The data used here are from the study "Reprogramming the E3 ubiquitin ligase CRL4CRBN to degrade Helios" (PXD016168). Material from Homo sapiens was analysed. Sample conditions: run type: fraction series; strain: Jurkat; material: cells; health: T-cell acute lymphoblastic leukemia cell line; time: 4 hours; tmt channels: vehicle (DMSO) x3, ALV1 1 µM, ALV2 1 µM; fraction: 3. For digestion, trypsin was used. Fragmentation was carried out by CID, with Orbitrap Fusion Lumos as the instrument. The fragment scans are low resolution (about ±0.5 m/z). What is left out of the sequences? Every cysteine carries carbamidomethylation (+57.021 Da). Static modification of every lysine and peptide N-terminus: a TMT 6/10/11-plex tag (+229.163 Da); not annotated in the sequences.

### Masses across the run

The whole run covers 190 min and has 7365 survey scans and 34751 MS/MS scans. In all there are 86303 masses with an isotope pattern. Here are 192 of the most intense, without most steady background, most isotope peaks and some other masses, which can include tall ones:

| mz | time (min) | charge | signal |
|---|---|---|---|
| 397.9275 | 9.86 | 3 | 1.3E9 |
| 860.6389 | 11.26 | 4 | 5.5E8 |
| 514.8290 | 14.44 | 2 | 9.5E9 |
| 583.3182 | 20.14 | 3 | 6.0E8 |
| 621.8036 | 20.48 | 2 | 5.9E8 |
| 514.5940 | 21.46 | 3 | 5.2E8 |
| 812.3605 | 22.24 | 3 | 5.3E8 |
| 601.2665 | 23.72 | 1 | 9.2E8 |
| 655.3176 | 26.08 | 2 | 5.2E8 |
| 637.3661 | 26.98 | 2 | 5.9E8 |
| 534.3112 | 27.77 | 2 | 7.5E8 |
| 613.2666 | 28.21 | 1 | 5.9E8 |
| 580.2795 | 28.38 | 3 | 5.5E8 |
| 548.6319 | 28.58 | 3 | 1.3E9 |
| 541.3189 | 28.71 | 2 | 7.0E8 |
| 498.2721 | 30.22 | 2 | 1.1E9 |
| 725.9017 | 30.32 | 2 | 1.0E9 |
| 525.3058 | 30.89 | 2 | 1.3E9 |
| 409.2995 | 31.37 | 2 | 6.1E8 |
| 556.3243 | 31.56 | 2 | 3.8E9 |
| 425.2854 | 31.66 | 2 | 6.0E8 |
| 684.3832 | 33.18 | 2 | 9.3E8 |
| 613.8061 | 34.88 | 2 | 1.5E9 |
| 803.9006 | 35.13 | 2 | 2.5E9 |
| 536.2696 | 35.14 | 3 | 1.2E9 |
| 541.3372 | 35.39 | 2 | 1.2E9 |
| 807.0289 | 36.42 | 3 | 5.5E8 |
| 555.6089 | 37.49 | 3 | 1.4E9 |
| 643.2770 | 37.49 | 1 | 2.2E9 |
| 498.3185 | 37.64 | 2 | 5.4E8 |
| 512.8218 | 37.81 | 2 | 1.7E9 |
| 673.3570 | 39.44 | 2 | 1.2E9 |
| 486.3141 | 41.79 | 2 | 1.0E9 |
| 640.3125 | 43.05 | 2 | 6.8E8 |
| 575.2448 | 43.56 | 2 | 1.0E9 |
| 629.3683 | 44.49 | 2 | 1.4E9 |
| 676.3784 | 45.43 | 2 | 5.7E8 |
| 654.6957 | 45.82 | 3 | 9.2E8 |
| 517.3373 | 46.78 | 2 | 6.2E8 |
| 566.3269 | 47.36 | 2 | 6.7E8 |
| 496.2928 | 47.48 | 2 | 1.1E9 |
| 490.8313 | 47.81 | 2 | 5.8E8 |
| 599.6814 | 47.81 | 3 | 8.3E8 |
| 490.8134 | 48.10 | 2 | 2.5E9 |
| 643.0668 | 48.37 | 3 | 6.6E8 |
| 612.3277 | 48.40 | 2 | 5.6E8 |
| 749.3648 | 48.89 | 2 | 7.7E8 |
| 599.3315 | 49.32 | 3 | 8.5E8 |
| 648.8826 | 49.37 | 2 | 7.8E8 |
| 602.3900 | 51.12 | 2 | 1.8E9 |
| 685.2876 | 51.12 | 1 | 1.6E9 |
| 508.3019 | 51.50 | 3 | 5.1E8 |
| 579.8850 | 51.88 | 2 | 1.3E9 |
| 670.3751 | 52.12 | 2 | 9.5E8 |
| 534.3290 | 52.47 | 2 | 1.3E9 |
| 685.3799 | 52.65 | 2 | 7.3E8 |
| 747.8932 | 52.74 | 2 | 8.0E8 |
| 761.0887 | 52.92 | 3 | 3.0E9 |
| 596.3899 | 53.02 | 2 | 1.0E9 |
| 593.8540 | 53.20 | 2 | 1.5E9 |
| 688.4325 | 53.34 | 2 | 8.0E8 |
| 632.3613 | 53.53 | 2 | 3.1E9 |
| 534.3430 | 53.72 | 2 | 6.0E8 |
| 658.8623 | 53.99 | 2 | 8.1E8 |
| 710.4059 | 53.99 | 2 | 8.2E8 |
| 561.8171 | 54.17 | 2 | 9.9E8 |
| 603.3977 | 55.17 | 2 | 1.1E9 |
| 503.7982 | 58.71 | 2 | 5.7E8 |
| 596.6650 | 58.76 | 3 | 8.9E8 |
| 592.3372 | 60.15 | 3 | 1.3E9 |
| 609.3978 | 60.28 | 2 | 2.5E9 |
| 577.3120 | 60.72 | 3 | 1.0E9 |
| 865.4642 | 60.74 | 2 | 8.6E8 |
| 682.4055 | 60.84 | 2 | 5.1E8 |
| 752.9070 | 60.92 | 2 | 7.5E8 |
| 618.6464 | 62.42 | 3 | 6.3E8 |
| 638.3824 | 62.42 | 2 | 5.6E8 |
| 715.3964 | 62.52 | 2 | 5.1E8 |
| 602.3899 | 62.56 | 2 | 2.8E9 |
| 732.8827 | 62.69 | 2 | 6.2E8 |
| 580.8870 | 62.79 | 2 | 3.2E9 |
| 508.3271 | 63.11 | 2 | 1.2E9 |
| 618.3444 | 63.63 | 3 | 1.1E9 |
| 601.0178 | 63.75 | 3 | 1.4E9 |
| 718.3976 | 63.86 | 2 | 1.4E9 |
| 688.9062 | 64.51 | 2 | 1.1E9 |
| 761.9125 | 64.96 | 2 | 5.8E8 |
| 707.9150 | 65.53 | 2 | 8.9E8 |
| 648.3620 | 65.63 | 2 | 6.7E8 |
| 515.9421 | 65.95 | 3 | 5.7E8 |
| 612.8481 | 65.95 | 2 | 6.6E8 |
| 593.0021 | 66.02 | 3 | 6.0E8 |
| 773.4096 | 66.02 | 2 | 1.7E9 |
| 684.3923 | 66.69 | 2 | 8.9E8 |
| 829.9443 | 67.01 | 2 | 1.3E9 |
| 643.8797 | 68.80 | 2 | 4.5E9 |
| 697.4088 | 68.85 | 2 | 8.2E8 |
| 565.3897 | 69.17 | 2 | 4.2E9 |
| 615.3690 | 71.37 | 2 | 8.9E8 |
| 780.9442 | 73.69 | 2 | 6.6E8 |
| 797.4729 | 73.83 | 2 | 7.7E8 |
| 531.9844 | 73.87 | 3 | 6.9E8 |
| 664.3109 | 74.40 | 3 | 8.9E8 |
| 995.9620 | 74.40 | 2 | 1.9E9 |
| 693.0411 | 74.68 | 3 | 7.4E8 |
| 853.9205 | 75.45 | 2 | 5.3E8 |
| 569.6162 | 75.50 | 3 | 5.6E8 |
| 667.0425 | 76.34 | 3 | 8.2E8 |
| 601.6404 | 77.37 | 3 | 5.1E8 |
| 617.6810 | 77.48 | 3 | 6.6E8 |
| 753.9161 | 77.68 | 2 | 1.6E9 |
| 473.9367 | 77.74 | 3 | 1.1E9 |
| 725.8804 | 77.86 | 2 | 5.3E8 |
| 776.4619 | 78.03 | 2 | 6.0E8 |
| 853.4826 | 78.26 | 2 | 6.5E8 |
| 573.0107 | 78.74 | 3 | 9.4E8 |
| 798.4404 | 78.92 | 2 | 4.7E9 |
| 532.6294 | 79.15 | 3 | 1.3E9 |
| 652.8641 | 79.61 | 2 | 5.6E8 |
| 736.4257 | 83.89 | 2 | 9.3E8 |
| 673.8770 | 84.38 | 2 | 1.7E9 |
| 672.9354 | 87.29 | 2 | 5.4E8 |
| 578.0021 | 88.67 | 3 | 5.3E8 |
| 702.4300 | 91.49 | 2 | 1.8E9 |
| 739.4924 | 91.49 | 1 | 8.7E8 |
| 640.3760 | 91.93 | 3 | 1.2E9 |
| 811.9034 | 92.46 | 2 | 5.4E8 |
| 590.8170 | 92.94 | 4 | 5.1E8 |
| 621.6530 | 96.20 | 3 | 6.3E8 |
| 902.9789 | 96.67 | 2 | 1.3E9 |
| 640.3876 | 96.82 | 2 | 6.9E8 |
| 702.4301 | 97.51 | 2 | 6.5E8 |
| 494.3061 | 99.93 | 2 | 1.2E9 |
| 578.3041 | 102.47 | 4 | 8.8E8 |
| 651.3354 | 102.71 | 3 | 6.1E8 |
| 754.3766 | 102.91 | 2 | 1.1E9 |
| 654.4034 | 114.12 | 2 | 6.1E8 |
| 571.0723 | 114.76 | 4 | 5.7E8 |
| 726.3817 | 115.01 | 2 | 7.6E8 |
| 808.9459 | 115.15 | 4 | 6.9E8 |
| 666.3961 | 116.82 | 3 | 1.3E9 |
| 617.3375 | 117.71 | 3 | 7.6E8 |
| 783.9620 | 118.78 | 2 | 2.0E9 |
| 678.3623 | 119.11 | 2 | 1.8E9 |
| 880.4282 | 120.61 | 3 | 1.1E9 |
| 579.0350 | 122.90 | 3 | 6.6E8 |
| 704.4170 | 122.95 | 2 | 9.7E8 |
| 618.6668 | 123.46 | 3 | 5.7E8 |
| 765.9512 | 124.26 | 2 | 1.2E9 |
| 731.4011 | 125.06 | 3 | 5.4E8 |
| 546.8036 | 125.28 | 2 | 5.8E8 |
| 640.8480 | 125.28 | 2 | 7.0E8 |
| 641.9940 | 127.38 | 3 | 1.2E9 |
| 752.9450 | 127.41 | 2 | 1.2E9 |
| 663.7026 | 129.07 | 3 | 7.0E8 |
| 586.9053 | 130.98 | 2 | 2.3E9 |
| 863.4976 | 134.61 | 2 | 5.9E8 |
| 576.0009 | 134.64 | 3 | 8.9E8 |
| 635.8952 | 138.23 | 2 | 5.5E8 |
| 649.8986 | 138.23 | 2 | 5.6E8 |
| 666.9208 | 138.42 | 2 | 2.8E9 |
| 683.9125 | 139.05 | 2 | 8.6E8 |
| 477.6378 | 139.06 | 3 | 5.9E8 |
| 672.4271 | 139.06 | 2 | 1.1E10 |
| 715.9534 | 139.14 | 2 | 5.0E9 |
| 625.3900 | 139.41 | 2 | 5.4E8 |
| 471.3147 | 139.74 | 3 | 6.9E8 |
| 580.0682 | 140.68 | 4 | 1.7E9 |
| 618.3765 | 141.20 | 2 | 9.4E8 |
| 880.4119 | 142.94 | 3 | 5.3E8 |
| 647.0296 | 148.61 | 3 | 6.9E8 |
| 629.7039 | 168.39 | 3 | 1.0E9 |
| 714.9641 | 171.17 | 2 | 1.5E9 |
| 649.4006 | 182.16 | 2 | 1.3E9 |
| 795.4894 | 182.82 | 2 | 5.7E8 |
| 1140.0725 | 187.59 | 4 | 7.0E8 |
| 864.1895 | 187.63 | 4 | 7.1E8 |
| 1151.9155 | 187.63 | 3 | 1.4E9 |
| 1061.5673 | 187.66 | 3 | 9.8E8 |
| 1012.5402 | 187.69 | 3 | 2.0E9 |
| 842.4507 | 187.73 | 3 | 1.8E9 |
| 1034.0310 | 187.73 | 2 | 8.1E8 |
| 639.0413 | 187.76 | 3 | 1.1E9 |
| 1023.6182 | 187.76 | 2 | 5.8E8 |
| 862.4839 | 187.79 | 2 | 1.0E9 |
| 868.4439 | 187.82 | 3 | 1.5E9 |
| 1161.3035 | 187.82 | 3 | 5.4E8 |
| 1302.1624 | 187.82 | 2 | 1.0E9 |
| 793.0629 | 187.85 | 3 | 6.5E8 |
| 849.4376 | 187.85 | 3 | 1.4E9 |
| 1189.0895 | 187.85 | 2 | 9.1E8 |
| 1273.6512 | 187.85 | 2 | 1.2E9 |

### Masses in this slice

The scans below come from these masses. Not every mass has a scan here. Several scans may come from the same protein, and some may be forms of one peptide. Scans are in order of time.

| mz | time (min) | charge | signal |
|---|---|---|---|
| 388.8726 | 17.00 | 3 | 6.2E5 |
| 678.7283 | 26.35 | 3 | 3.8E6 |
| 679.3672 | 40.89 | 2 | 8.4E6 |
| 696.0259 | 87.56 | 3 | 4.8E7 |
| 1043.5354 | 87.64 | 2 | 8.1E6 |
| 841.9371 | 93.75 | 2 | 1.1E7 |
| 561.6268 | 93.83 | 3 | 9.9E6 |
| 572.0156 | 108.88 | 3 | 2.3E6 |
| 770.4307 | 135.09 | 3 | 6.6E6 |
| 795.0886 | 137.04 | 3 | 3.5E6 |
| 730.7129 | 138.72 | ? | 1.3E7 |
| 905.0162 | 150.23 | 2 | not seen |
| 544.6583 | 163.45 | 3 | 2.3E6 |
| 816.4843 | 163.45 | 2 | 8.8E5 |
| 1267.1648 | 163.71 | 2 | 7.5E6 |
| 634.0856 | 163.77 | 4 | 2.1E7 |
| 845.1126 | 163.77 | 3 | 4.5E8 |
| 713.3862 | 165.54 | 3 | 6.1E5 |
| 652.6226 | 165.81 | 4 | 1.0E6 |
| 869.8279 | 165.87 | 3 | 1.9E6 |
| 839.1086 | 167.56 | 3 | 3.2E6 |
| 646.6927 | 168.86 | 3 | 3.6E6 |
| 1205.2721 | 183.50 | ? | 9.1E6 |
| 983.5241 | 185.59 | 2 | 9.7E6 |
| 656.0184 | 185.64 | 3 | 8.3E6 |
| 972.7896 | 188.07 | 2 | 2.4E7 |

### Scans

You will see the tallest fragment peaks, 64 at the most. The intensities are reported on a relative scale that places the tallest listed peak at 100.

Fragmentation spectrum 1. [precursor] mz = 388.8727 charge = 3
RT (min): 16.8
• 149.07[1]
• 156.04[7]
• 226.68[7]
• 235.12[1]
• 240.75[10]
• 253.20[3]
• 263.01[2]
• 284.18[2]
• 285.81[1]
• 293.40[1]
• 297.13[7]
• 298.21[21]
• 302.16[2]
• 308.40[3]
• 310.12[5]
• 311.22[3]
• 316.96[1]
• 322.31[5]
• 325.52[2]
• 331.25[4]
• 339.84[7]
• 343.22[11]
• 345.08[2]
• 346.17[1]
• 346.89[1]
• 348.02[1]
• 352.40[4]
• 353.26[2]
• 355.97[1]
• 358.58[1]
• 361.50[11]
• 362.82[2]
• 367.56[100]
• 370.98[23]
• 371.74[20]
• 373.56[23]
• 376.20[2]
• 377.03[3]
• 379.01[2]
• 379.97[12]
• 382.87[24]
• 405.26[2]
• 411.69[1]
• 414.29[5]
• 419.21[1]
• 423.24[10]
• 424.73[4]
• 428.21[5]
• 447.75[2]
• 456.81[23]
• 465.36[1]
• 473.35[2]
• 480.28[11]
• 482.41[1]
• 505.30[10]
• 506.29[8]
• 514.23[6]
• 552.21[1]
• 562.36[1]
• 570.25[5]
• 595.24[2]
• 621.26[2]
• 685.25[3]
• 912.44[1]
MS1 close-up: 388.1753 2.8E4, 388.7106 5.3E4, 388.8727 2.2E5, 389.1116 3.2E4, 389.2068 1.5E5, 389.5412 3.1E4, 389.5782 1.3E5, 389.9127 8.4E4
What it could be:
1) LHDM(+15.99)LGPH: 0.99
Protein: Chromodomain-helicase-DNA-binding protein 4 (CHD4, Q14839)
Ion assignments: 156.04 y1 | 240.75 b2(2+) | 253.20 y2 | 298.21 b3(2+) | 310.12 y3 | 343.22 b1 or y6(2+) | 382.87 prec-H2O(3+) | 423.24 y4 | 428.21 b5(2+) | 456.81 b6(2+) | 480.28 b2 | 505.30 b7(2+) | 570.25 y5 | 595.24 b3 | 685.25 y6 | 912.44 b6

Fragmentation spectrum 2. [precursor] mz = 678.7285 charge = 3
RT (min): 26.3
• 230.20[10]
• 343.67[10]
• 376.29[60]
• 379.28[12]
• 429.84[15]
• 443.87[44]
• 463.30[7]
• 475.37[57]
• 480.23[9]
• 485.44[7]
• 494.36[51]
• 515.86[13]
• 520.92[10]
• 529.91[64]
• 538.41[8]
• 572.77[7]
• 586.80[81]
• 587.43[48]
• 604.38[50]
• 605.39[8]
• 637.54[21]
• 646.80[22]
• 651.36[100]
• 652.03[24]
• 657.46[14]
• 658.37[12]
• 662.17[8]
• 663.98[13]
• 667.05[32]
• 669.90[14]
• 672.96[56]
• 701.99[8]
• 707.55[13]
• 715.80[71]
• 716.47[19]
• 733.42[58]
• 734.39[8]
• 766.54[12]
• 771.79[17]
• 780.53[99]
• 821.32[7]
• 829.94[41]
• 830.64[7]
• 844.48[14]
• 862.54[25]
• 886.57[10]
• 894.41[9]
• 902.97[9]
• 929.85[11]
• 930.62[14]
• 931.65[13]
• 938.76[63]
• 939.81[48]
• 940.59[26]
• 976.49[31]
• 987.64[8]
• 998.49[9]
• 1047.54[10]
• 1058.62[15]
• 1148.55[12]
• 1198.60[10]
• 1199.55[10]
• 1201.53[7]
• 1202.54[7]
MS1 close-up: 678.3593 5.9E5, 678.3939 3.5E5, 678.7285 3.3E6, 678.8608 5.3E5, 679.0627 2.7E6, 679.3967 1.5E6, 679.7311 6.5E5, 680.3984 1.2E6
What it could be:
1) KVAETANEEEVK: 0.99
Protein: ATP-binding cassette sub-family E member 1 (ABCE1, P61221)
Ion assignments: 343.67 b2(2+) | 376.29 y1 | 379.28 b3(2+) | 443.87 b4(2+) | 475.37 y2 | 494.36 b5(2+) | 520.92 b6-H2O(2+) | 529.91 b6(2+) | 586.80 b7(2+) | 587.43 b1 | 604.38 y3 | 605.39 y3 13C | 651.36 b8(2+) | 672.96 prec-H2O(3+) | 715.80 b9(2+) | 733.42 y4 | 734.39 y4 13C | 780.53 b10(2+) | 829.94 b11(2+) | 844.48 y5-H2O | 862.54 y5 | 886.57 b4 | 976.49 y6 | 987.64 b5 | 1047.54 y7 | 1058.62 b6 | 1148.55 y8

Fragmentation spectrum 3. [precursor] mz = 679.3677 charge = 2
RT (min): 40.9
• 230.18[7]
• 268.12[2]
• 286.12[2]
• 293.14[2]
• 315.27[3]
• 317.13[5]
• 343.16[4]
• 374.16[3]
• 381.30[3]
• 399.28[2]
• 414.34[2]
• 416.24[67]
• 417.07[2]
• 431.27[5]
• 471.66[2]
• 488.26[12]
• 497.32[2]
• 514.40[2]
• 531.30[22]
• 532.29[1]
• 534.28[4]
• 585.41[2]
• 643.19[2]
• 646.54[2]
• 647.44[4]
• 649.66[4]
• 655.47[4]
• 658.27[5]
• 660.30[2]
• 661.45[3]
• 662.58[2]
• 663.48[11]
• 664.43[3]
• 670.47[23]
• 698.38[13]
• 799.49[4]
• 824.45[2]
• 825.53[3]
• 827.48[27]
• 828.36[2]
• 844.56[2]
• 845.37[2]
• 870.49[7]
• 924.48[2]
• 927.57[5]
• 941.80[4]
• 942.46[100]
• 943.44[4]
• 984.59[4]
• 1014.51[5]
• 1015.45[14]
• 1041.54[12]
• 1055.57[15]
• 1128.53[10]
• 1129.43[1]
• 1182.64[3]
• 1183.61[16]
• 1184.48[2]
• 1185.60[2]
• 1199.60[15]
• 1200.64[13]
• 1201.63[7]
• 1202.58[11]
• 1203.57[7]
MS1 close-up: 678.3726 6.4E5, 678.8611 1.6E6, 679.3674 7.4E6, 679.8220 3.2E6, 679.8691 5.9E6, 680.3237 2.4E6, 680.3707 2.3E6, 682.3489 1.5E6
What it could be:
1) SGGGPLEDLQR: 0.99
Protein: Protein mono-ADP-ribosyltransferase PARP10 (PARP10, Q53GL7)
Ion assignments: 286.12 y2-NH3 | 317.13 b1 | 374.16 b2 | 399.28 y3-NH3 | 416.24 y3 | 417.07 y3 13C | 431.27 b3 | 488.26 b4 | 531.30 y4 | 532.29 y4 13C | 585.41 b5 | 660.30 y5 | 670.47 prec-H2O(2+) | 698.38 b6 | 799.49 a7 | 827.48 b7 | 828.36 b7 13C | 870.49 y7 | 924.48 b8-H2O | 927.57 y8 | 942.46 b8 | 943.44 b8 13C | 984.59 y9 | 1041.54 y10 | 1055.57 b9 | 1183.61 b10 | 1184.48 b10 13C

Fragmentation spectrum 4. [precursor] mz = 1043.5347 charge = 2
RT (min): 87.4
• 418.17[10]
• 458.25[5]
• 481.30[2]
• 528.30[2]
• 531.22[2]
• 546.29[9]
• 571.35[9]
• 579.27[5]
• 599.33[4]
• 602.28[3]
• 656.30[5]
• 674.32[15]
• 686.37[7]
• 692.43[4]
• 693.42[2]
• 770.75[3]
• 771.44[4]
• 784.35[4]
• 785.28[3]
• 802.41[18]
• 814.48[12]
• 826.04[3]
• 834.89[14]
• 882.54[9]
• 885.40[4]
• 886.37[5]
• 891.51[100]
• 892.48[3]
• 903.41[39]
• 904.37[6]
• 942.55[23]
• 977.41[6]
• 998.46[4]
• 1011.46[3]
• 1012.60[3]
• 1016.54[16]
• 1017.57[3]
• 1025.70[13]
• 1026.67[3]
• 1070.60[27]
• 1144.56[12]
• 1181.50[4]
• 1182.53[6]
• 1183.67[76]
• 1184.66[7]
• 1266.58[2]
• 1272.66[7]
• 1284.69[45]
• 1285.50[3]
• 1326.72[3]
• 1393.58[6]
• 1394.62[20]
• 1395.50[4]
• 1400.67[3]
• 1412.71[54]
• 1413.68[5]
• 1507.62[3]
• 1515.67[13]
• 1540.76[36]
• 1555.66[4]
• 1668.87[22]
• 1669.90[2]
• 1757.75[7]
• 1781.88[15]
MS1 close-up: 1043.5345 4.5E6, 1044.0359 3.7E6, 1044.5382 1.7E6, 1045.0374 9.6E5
What it could be:
1) VEIDQQQLTQQQLN(+0.98)GN: 0.90
Protein: PHD finger protein 6 (PHF6, Q8IWS0)
Ion assignments: 418.17 y4 | 458.25 b2 | 528.30 y5-H2O | 546.29 y5 | 571.35 b3 | 656.30 y6-H2O | 674.32 y6 | 686.37 b4 | 784.35 y7-H2O | 802.41 y7 | 814.48 b5 | 885.40 y8-H2O | 886.37 y8-NH3 | 903.41 y8 | 904.37 y8 13C | 942.55 b6 | 998.46 y9-H2O | 1016.54 y9 | 1017.57 y9 13C | 1070.60 b7 | 1144.56 y10 | 1183.67 b8 | 1184.66 b8 13C | 1272.66 y11 | 1284.69 b9 | 1285.50 b9 13C | 1394.62 b10-H2O | 1395.50 b10-H2O 13C | 1400.67 y12 | 1412.71 b10 | 1413.68 b10 13C | 1515.67 y13 | 1540.76 b11 | 1668.87 b12 | 1669.90 b12 13C | 1757.75 y15 | 1781.88 b13

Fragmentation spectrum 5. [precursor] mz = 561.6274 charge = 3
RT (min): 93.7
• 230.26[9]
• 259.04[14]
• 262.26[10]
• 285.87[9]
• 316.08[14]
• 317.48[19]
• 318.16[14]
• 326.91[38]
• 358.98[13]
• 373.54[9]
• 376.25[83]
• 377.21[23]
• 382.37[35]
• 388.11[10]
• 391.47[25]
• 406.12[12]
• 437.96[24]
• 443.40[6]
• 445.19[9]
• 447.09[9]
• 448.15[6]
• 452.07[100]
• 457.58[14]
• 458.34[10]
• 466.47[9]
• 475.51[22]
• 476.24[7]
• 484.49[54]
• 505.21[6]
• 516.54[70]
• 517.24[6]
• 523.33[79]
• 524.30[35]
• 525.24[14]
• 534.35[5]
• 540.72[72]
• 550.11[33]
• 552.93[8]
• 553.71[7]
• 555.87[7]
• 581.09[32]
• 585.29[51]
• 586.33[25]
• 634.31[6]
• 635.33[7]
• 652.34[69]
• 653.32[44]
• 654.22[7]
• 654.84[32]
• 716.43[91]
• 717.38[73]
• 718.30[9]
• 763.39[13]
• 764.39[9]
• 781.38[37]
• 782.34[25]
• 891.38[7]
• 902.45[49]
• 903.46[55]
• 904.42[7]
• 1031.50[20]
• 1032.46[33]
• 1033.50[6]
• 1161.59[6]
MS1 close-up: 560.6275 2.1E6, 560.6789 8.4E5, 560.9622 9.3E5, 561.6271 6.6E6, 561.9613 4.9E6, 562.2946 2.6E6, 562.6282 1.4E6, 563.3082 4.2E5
What it could be:
1) NLQMWEEM(+15.99)K: 0.99
Protein: Bifunctional glutamate/proline--tRNA ligase (EPRS1, P07814)
Ion assignments: 262.26 y2(2+) | 326.91 y3(2+) | 358.98 b4(2+) | 376.25 y1 | 377.21 y1 13C | 391.47 y4(2+) | 452.07 b5(2+) | 484.49 y5(2+) | 505.21 y2-H2O | 516.54 b6(2+) | 523.33 y2 | 524.30 y2 13C | 550.11 y6(2+) | 555.87 prec-H2O(3+) | 581.09 b7(2+) | 585.29 b3 | 586.33 b3 13C | 634.31 y3-H2O | 635.33 y3-NH3 | 652.34 y3 | 716.43 b4 | 763.39 y4-H2O | 781.38 y4 | 902.45 b5 | 1031.50 b6

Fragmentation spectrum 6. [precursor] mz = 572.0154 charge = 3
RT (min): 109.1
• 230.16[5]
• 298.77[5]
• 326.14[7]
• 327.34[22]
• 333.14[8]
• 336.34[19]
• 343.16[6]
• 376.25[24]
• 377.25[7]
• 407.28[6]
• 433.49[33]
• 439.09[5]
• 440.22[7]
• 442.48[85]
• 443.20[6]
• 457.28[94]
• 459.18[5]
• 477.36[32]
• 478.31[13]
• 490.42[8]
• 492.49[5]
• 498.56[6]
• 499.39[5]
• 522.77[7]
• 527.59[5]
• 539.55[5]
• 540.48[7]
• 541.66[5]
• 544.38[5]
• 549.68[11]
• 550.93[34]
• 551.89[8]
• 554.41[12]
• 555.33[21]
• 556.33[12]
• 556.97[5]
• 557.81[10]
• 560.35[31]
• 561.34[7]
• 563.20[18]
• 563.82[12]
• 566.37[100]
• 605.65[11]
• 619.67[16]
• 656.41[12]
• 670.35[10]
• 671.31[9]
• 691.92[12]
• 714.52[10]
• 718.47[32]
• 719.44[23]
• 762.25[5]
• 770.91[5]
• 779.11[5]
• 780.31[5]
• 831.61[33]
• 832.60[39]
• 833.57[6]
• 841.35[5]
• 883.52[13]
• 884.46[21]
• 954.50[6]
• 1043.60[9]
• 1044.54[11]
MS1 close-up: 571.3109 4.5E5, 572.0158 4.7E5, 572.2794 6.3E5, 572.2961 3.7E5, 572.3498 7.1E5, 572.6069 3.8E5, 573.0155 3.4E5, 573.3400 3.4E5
What it could be:
1) VLIYIPDGHTK: 0.99
Protein: Bifunctional glutamate/proline--tRNA ligase (EPRS1, P07814)
Ion assignments: 333.14 y7(3+) | 336.34 y4(2+) | 376.25 y1 | 377.25 y1 13C | 407.28 b5-H2O(2+) | 442.48 y6(2+) | 477.36 y2 | 478.31 y2 13C | 550.93 b8(2+) | 555.33 b3 | 566.37 prec-H2O(3+) | 619.67 b9(2+) | 670.35 b10(2+) | 718.47 b4 | 831.61 b5 | 883.52 y6 | 1043.60 b7

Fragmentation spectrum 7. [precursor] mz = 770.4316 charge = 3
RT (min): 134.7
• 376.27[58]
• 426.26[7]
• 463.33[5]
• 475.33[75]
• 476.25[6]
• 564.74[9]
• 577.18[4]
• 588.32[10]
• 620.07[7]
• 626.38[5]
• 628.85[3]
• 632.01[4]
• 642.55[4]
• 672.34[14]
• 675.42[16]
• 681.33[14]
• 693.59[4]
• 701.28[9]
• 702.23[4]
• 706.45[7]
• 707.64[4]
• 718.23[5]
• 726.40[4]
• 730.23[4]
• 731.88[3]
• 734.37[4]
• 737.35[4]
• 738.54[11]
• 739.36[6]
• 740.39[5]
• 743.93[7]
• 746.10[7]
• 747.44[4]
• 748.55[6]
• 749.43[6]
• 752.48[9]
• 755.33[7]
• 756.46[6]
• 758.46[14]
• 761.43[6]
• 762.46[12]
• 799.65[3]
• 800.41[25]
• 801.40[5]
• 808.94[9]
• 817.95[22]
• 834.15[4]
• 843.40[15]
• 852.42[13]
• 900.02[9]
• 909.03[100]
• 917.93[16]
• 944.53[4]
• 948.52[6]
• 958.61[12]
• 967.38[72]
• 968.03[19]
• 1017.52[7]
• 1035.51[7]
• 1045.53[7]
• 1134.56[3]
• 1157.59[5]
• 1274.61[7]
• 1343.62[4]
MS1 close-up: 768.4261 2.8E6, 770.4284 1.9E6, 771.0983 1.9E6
What it could be:
1) PVSSTVSGTTQSWSSLVK: 0.99
Protein: E3 ubiquitin-protein ligase HECTD1 (HECTD1, Q9ULT8)
Ion assignments: 376.27 y1 | 426.26 b2 | 475.33 y2 | 476.25 y2 13C | 564.74 b10-H2O(2+) | 588.32 y3 | 628.85 b11-H2O(2+) | 672.34 b12-H2O(2+) | 675.42 y4 | 681.33 b12(2+) | 701.28 b5 | 702.23 b5 13C | 755.33 y12(2+) | 762.46 y5 | 800.41 b6 | 801.40 b6 13C | 808.94 b14-H2O(2+) | 817.95 b14(2+) | 852.42 b15-H2O(2+) | 909.03 b16-H2O(2+) | 917.93 b16(2+) | 944.53 b8 | 948.52 y6 | 958.61 b17-H2O(2+) | 967.38 b17(2+) | 1035.51 y7 | 1045.53 b9 | 1274.61 b11 | 1343.62 b12-H2O

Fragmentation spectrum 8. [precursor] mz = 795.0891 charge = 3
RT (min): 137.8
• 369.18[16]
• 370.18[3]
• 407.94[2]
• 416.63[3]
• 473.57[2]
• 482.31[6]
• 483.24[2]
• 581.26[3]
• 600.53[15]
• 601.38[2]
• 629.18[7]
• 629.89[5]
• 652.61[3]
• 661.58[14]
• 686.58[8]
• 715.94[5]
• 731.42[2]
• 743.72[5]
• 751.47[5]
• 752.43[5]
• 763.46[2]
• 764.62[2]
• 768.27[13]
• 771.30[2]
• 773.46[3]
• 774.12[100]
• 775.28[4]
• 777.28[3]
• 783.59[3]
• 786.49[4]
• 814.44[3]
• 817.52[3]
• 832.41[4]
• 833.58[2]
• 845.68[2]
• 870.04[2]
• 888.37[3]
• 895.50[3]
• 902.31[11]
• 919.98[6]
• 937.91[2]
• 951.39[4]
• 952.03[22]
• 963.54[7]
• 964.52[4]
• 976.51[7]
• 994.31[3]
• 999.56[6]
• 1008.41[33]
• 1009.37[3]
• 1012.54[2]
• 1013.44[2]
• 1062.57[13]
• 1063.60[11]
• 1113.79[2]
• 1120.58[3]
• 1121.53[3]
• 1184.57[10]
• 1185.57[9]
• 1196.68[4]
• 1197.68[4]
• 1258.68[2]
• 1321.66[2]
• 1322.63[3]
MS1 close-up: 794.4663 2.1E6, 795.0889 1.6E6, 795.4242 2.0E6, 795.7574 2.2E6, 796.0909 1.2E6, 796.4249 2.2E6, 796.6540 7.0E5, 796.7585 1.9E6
What it could be:
1) TIGVMTMVHGDNM(+15.99)GLVLPPR: 0.99
Protein: Bifunctional glutamate/proline--tRNA ligase (EPRS1, P07814)
Ion assignments: 369.18 y3 | 370.18 y3 13C | 482.31 y4 | 600.53 b9(2+) or b4 | 661.58 y12(2+) | 731.42 b5 | 751.47 y7 | 814.44 b6-H2O | 832.41 b6 | 833.58 b6 13C | 902.31 b15(2+) | 963.54 b7 | 964.52 b7 13C | 1008.41 b17(2+) | 1012.54 y9 | 1062.57 b8 | 1063.60 b8 13C | 1184.57 y11 | 1185.57 y11 13C | 1321.66 y12

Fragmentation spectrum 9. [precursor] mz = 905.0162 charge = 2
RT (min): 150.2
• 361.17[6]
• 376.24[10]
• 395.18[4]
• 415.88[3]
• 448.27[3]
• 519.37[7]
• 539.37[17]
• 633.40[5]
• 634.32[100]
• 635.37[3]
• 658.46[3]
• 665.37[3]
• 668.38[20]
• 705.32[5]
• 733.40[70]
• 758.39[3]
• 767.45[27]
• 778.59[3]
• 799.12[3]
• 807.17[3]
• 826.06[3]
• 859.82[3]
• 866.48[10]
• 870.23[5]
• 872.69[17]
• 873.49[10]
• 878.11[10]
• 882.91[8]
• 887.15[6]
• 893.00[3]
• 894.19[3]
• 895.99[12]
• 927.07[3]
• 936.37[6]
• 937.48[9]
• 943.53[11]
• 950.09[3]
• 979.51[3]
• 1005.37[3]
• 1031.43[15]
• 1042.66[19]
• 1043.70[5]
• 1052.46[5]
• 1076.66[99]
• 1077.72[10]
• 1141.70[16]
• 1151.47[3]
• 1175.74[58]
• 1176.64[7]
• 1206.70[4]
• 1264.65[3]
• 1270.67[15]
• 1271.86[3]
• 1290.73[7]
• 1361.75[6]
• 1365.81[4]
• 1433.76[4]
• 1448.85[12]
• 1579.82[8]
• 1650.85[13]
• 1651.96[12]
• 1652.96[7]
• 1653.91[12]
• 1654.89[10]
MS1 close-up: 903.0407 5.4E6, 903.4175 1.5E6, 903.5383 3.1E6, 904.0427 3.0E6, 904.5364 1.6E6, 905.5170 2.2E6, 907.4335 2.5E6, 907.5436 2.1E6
What it could be:
1) MSADVPLVVEYK: 0.99
Protein: Proliferating cell nuclear antigen (PCNA, P12004)
Ion assignments: 361.17 b1 | 376.24 y1 | 448.27 b2 | 519.37 b3 | 539.37 y2 | 634.32 b4 | 635.37 b4 13C | 668.38 y3 | 705.32 a5 | 733.40 b5 | 767.45 y4 | 866.48 y5 | 895.99 prec-H2O(2+) | 943.53 b7 | 979.51 y6 | 1042.66 b8 | 1043.70 b8 13C | 1076.66 y7 | 1077.72 y7 13C | 1141.70 b9 | 1175.74 y8 | 1176.64 y8 13C | 1270.67 b10 | 1271.86 b10 13C | 1290.73 y9 | 1361.75 y10 | 1433.76 b11 | 1448.85 y11

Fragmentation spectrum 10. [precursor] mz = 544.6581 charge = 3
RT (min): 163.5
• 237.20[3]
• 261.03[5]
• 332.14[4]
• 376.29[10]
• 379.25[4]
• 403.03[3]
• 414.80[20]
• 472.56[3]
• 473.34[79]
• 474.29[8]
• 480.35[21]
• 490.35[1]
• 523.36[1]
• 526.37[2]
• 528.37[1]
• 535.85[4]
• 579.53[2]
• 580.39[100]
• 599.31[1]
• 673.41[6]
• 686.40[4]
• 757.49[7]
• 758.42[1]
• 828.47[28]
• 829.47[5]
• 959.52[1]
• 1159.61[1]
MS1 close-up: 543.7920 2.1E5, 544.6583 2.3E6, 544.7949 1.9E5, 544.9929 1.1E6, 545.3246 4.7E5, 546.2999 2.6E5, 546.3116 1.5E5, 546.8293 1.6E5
What it could be:
1) LFPVAAMEAPK: 0.99
Protein: Chromodomain-helicase-DNA-binding protein 4 (CHD4, Q14839)
Ion assignments: 237.20 y2(2+) | 376.29 y1 | 379.25 b5(2+) | 403.03 y5(2+) | 414.80 b6(2+) | 473.34 y2 | 480.35 b7(2+) | 490.35 b2 | 526.37 y3-H2O | 535.85 b8-H2O(2+) | 580.39 b9(2+) | 673.41 y4 | 686.40 b4 | 757.49 b5 | 758.42 b5 13C | 828.47 b6 | 829.47 b6 13C | 959.52 b7 | 1159.61 b9

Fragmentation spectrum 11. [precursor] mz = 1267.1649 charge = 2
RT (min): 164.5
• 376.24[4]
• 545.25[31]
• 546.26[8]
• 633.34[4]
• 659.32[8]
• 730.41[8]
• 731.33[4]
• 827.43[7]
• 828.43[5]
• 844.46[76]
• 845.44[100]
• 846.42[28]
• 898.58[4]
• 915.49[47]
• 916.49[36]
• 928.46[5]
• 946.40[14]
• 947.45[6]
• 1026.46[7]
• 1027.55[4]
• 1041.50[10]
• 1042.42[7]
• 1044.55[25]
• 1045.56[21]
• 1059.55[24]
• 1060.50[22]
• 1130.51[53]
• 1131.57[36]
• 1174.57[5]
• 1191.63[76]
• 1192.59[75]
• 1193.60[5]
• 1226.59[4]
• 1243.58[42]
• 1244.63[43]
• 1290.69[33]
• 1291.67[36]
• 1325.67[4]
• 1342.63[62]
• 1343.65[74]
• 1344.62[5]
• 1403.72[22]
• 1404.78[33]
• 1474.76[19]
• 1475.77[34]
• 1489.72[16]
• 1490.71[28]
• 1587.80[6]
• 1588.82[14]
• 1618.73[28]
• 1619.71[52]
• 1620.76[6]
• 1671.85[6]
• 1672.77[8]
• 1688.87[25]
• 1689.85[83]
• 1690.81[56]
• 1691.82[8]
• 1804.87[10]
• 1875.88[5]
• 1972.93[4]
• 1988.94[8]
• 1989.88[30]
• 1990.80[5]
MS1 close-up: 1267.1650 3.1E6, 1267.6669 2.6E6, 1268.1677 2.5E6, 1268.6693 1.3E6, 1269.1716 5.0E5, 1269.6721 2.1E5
What it could be:
1) AEDNADTLALVFEAPNQEK: 0.99
Protein: Proliferating cell nuclear antigen (PCNA, P12004)
Ion assignments: 376.24 y1 | 545.25 b3 | 546.26 b3 13C | 633.34 y3 | 659.32 b4 | 844.46 y5 | 845.44 b6 | 846.42 b6 13C | 898.58 y6-NH3 | 915.49 y6 | 928.46 b7-H2O | 946.40 b7 | 947.45 b7 13C | 1026.46 y7-H2O | 1041.50 b8-H2O | 1044.55 y7 | 1045.56 y7 13C | 1059.55 b8 | 1130.51 b9 | 1131.57 b9 13C | 1174.57 y8-NH3 | 1191.63 y8 | 1226.59 b10-NH3 | 1243.58 b10 | 1290.69 y9 | 1325.67 b11-NH3 | 1342.63 b11 | 1403.72 y10 | 1474.76 y11 | 1489.72 b12 | 1587.80 y12 | 1618.73 b13 | 1672.77 b14-NH3 | 1688.87 y13 | 1689.85 b14 | 1690.81 b14 13C | 1988.94 y16

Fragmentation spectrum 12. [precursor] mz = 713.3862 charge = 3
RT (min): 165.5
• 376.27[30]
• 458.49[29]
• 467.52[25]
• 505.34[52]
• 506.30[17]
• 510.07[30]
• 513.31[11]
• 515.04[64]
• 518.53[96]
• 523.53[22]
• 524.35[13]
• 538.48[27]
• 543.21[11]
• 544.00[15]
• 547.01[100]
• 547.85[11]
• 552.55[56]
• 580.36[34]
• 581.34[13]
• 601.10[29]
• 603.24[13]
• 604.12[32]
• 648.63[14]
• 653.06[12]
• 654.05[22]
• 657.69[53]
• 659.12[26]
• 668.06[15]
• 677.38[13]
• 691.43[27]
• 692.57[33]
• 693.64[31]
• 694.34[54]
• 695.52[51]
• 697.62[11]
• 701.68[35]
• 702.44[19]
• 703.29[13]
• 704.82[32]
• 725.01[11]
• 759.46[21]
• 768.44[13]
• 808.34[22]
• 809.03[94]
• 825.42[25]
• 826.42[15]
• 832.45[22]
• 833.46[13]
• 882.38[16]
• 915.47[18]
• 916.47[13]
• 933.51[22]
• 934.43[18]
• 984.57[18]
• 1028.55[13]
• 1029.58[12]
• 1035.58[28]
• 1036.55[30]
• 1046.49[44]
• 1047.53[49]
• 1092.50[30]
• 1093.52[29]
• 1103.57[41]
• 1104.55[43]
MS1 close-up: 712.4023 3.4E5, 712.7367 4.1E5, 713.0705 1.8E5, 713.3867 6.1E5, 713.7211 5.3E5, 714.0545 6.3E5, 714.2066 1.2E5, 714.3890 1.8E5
What it could be:
1) AMASLETIGPLMNGM(+15.99)K: 0.99
Protein: DnaJ homolog subfamily C member 13 (DNAJC13, O75165)
Ion assignments: 376.27 y1 | 505.34 y2-H2O | 547.01 y8(2+) | 552.55 b9(2+) | 580.36 y3 | 581.34 y3 13C | 601.10 b10(2+) | 603.24 y9(2+) | 654.05 y10(2+) | 657.69 b11(2+) | 694.34 y4 | 808.34 y5-NH3 or b14(2+) | 825.42 y5 | 826.42 y5 13C | 832.45 b6 | 833.46 b6 13C | 882.38 b15(2+) | 915.47 b7-H2O | 916.47 b7-H2O 13C | 933.51 b7 | 1028.55 b8-H2O | 1035.58 y7 | 1046.49 b8 | 1092.50 y8 | 1103.57 b9

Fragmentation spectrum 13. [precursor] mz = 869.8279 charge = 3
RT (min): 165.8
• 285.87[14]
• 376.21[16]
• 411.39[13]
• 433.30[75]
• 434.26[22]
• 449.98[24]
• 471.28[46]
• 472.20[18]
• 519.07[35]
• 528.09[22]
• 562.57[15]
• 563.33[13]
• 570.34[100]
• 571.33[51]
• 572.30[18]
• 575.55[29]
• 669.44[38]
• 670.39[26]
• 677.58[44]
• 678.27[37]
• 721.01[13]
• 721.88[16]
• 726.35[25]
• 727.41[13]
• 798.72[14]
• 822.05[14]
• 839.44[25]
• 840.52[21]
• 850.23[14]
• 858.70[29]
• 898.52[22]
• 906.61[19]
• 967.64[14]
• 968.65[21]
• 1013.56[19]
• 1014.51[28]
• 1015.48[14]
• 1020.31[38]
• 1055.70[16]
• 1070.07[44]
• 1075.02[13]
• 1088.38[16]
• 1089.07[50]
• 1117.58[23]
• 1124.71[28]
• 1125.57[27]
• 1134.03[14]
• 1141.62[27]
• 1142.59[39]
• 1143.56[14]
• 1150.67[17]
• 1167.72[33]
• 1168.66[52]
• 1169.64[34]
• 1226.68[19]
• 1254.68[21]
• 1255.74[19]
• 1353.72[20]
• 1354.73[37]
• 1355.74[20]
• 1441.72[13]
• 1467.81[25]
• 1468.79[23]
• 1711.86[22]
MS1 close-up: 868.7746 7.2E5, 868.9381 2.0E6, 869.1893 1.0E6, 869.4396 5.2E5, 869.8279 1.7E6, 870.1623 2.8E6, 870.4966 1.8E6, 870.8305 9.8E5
What it could be:
1) LQPASLQSLWLQDTQVHGK: 0.99
Protein: Endonuclease 8-like 2 (NEIL2, Q969S2)
Ion assignments: 285.87 y3(2+) | 376.21 y1 | 433.30 y2 | 434.26 y2 13C | 449.98 y6(2+) | 471.28 b2 | 472.20 b2 13C | 570.34 y3 | 575.55 b9-H2O(2+) | 669.44 y4 | 677.58 b10(2+) | 721.01 y10(2+) | 726.35 b5 | 727.41 b5 13C | 839.44 b6 | 898.52 y6 | 967.64 b7 | 1013.56 y7 | 1020.31 y16(2+) | 1088.38 b17(2+) | 1141.62 y8 | 1150.67 b9-NH3 | 1167.72 b9 | 1254.68 y9 | 1255.74 y9 13C | 1353.72 b10

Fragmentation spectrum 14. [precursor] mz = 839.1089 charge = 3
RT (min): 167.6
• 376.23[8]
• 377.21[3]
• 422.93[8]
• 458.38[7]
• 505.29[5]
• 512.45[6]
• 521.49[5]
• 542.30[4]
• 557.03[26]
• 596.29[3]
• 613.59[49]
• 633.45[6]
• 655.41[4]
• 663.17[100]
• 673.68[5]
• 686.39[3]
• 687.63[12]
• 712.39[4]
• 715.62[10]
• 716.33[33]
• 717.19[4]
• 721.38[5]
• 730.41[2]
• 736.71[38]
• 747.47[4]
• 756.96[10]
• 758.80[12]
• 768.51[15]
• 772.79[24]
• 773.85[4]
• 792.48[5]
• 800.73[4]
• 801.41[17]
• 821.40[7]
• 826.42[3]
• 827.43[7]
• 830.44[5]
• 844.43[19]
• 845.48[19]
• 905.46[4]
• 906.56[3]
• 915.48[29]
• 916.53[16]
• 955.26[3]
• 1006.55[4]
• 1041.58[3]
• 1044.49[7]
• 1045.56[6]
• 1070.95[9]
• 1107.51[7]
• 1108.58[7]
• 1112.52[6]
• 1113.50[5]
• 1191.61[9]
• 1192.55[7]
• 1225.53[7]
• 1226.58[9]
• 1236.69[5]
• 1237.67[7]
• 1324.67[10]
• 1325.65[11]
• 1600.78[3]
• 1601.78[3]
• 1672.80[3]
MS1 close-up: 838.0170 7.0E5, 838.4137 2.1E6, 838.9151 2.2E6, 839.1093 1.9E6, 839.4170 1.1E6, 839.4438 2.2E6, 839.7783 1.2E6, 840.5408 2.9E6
What it could be:
1) AED(-18.01)NADTLALVFEAPNQEK: 0.40
2) AEDNADT(-18.01)LALVFEAPNQEK: 0.20
3) AEDNAD(-18.01)TLALVFEAPNQEK: 0.15
4) AE(-18.01)DNADTLALVFEAPNQEK: 0.10
The site of the modification is ambiguous.
Protein: Proliferating cell nuclear antigen (PCNA, P12004)
Ion assignments, taking the likeliest candidate: 376.23 y1 | 377.21 y1 13C | 458.38 y6(2+) | 505.29 y2 | 557.03 b9(2+) | 596.29 y8(2+) | 613.59 b10(2+) | 633.45 y3 | 663.17 b11(2+) | 712.39 b5 | 730.41 y4-NH3 | 736.71 b12(2+) | 747.47 y4 | 826.42 y5-H2O | 844.43 y5 | 915.48 y6 | 916.53 y6 13C | 1041.58 b8 | 1044.49 y7 | 1045.56 y7 13C | 1070.95 b18(2+) | 1112.52 b9 | 1113.50 b9 13C | 1191.61 y8 | 1192.55 y8 13C | 1225.53 b10 | 1324.67 b11 | 1600.78 b13 | 1601.78 b13 13C

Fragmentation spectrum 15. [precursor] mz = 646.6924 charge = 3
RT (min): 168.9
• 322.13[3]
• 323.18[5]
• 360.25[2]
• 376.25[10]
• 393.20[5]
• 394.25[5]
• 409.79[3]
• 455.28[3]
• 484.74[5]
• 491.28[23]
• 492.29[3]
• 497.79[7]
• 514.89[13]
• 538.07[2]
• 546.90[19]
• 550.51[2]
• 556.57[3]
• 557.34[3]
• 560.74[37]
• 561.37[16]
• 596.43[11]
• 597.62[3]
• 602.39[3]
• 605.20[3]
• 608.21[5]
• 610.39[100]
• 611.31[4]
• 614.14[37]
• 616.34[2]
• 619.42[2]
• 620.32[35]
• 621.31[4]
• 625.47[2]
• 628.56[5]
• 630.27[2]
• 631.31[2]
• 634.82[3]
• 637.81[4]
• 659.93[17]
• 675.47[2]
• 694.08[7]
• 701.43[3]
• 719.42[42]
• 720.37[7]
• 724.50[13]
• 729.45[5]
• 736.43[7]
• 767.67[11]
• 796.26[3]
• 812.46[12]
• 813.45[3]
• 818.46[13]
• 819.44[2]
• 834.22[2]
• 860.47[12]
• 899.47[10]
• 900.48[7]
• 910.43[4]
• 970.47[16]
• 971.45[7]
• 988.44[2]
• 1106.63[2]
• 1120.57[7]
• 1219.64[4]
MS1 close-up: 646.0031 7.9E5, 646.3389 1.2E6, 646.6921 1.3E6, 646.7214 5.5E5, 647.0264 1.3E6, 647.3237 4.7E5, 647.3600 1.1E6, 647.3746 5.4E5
What it could be: none found

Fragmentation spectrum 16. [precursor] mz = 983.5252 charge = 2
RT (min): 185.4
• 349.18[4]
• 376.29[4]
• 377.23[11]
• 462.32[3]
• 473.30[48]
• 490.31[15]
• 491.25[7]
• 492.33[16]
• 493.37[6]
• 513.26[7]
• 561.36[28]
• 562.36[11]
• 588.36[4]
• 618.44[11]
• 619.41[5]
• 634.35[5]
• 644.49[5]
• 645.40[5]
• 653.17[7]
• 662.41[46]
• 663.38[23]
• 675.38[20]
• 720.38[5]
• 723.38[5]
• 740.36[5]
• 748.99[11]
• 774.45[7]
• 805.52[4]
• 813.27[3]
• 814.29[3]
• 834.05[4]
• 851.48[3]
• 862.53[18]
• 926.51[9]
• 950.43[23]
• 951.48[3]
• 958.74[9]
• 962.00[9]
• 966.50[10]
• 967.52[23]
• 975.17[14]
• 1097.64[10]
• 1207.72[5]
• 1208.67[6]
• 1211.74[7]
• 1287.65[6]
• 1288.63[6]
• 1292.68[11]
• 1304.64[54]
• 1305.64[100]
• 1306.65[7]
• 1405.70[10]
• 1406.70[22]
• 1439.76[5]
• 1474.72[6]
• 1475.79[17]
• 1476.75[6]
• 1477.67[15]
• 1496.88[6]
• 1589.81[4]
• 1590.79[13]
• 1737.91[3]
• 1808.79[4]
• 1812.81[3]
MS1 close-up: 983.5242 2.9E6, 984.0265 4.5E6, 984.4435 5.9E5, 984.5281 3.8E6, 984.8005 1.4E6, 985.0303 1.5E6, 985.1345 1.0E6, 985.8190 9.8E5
What it could be:
1) FLATPPNGNFADAVFR: 0.90
Protein: DnaJ homolog subfamily C member 13 (DNAJC13, O75165)
Ion assignments: 349.18 a1 | 377.23 b1 | 462.32 a2 | 473.30 b2-NH3 | 490.31 b2 | 492.33 y4 | 493.37 y4 13C | 561.36 b3 | 562.36 b3 13C | 634.35 a4 | 644.49 b4-H2O | 662.41 b4 | 663.38 b4 13C | 1207.72 y11 | 1287.65 y12-NH3 | 1304.64 y12 | 1405.70 y13 | 1474.72 b12 | 1589.81 y15

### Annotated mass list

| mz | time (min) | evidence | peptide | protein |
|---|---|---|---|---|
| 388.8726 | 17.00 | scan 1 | LHDM(+15.99)LGPH | CHD4 |
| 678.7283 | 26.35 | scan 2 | KVAETANEEEVK | ABCE1 |
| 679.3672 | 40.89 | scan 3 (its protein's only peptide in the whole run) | SGGGPLEDLQR | PARP10 (rests on one peptide) |
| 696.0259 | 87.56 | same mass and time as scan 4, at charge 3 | VEIDQQQLTQQQLN(+0.98)GN | PHF6 |
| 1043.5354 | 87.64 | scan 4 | VEIDQQQLTQQQLN(+0.98)GN | PHF6 |
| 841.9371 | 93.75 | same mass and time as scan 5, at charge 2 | NLQMWEEM(+15.99)K | EPRS1 |
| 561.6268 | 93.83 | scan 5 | NLQMWEEM(+15.99)K | EPRS1 |
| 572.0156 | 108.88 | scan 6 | VLIYIPDGHTK | EPRS1 |
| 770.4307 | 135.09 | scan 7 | PVSSTVSGTTQSWSSLVK | HECTD1 |
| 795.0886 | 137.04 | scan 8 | TIGVMTMVHGDNM(+15.99)GLVLPPR | EPRS1 |
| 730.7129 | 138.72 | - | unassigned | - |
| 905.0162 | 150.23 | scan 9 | MSADVPLVVEYK | PCNA |
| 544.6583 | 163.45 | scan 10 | LFPVAAMEAPK | CHD4 |
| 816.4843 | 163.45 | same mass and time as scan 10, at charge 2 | LFPVAAMEAPK | CHD4 |
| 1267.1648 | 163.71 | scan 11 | AEDNADTLALVFEAPNQEK | PCNA |
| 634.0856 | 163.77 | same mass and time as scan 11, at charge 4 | AEDNADTLALVFEAPNQEK | PCNA |
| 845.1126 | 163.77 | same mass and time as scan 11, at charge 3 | AEDNADTLALVFEAPNQEK | PCNA |
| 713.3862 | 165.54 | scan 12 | AMASLETIGPLMNGM(+15.99)K | DNAJC13 |
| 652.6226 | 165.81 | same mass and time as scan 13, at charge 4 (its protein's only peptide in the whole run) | LQPASLQSLWLQDTQVHGK | NEIL2 (rests on one peptide) |
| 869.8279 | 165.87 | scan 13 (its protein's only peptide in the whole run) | LQPASLQSLWLQDTQVHGK | NEIL2 (rests on one peptide) |
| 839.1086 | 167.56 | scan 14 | AED(-18.01)NADTLALVFEAPNQEK (site uncertain) | PCNA |
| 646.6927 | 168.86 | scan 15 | unassigned | - |
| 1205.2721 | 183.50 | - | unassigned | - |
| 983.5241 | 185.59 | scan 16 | FLATPPNGNFADAVFR | DNAJC13 |
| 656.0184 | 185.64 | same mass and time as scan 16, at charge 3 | FLATPPNGNFADAVFR | DNAJC13 |
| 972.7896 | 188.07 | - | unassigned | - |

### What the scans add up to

- Scans 1 and 10: 2 peptides of Chromodomain-helicase-DNA-binding protein 4 (CHD4, Q14839). These scans cover residues 946-953 and 1024-1034 of its 1912 residues.
- Scans 5, 6 and 8: 3 peptides of Bifunctional glutamate/proline--tRNA ligase (EPRS1, P07814). These scans cover residues 319-327, 698-708 and 1279-1298 of its 1512 residues.
- Scans 9, 11 and 14: 2 peptides of Proliferating cell nuclear antigen (PCNA, P12004). These scans cover residues 92-110 and 229-240 of its 261 residues.
- Scans 12 and 16: 2 peptides of DnaJ homolog subfamily C member 13 (DNAJC13, O75165). These scans cover residues 361-376 and 2085-2100 of its 2243 residues.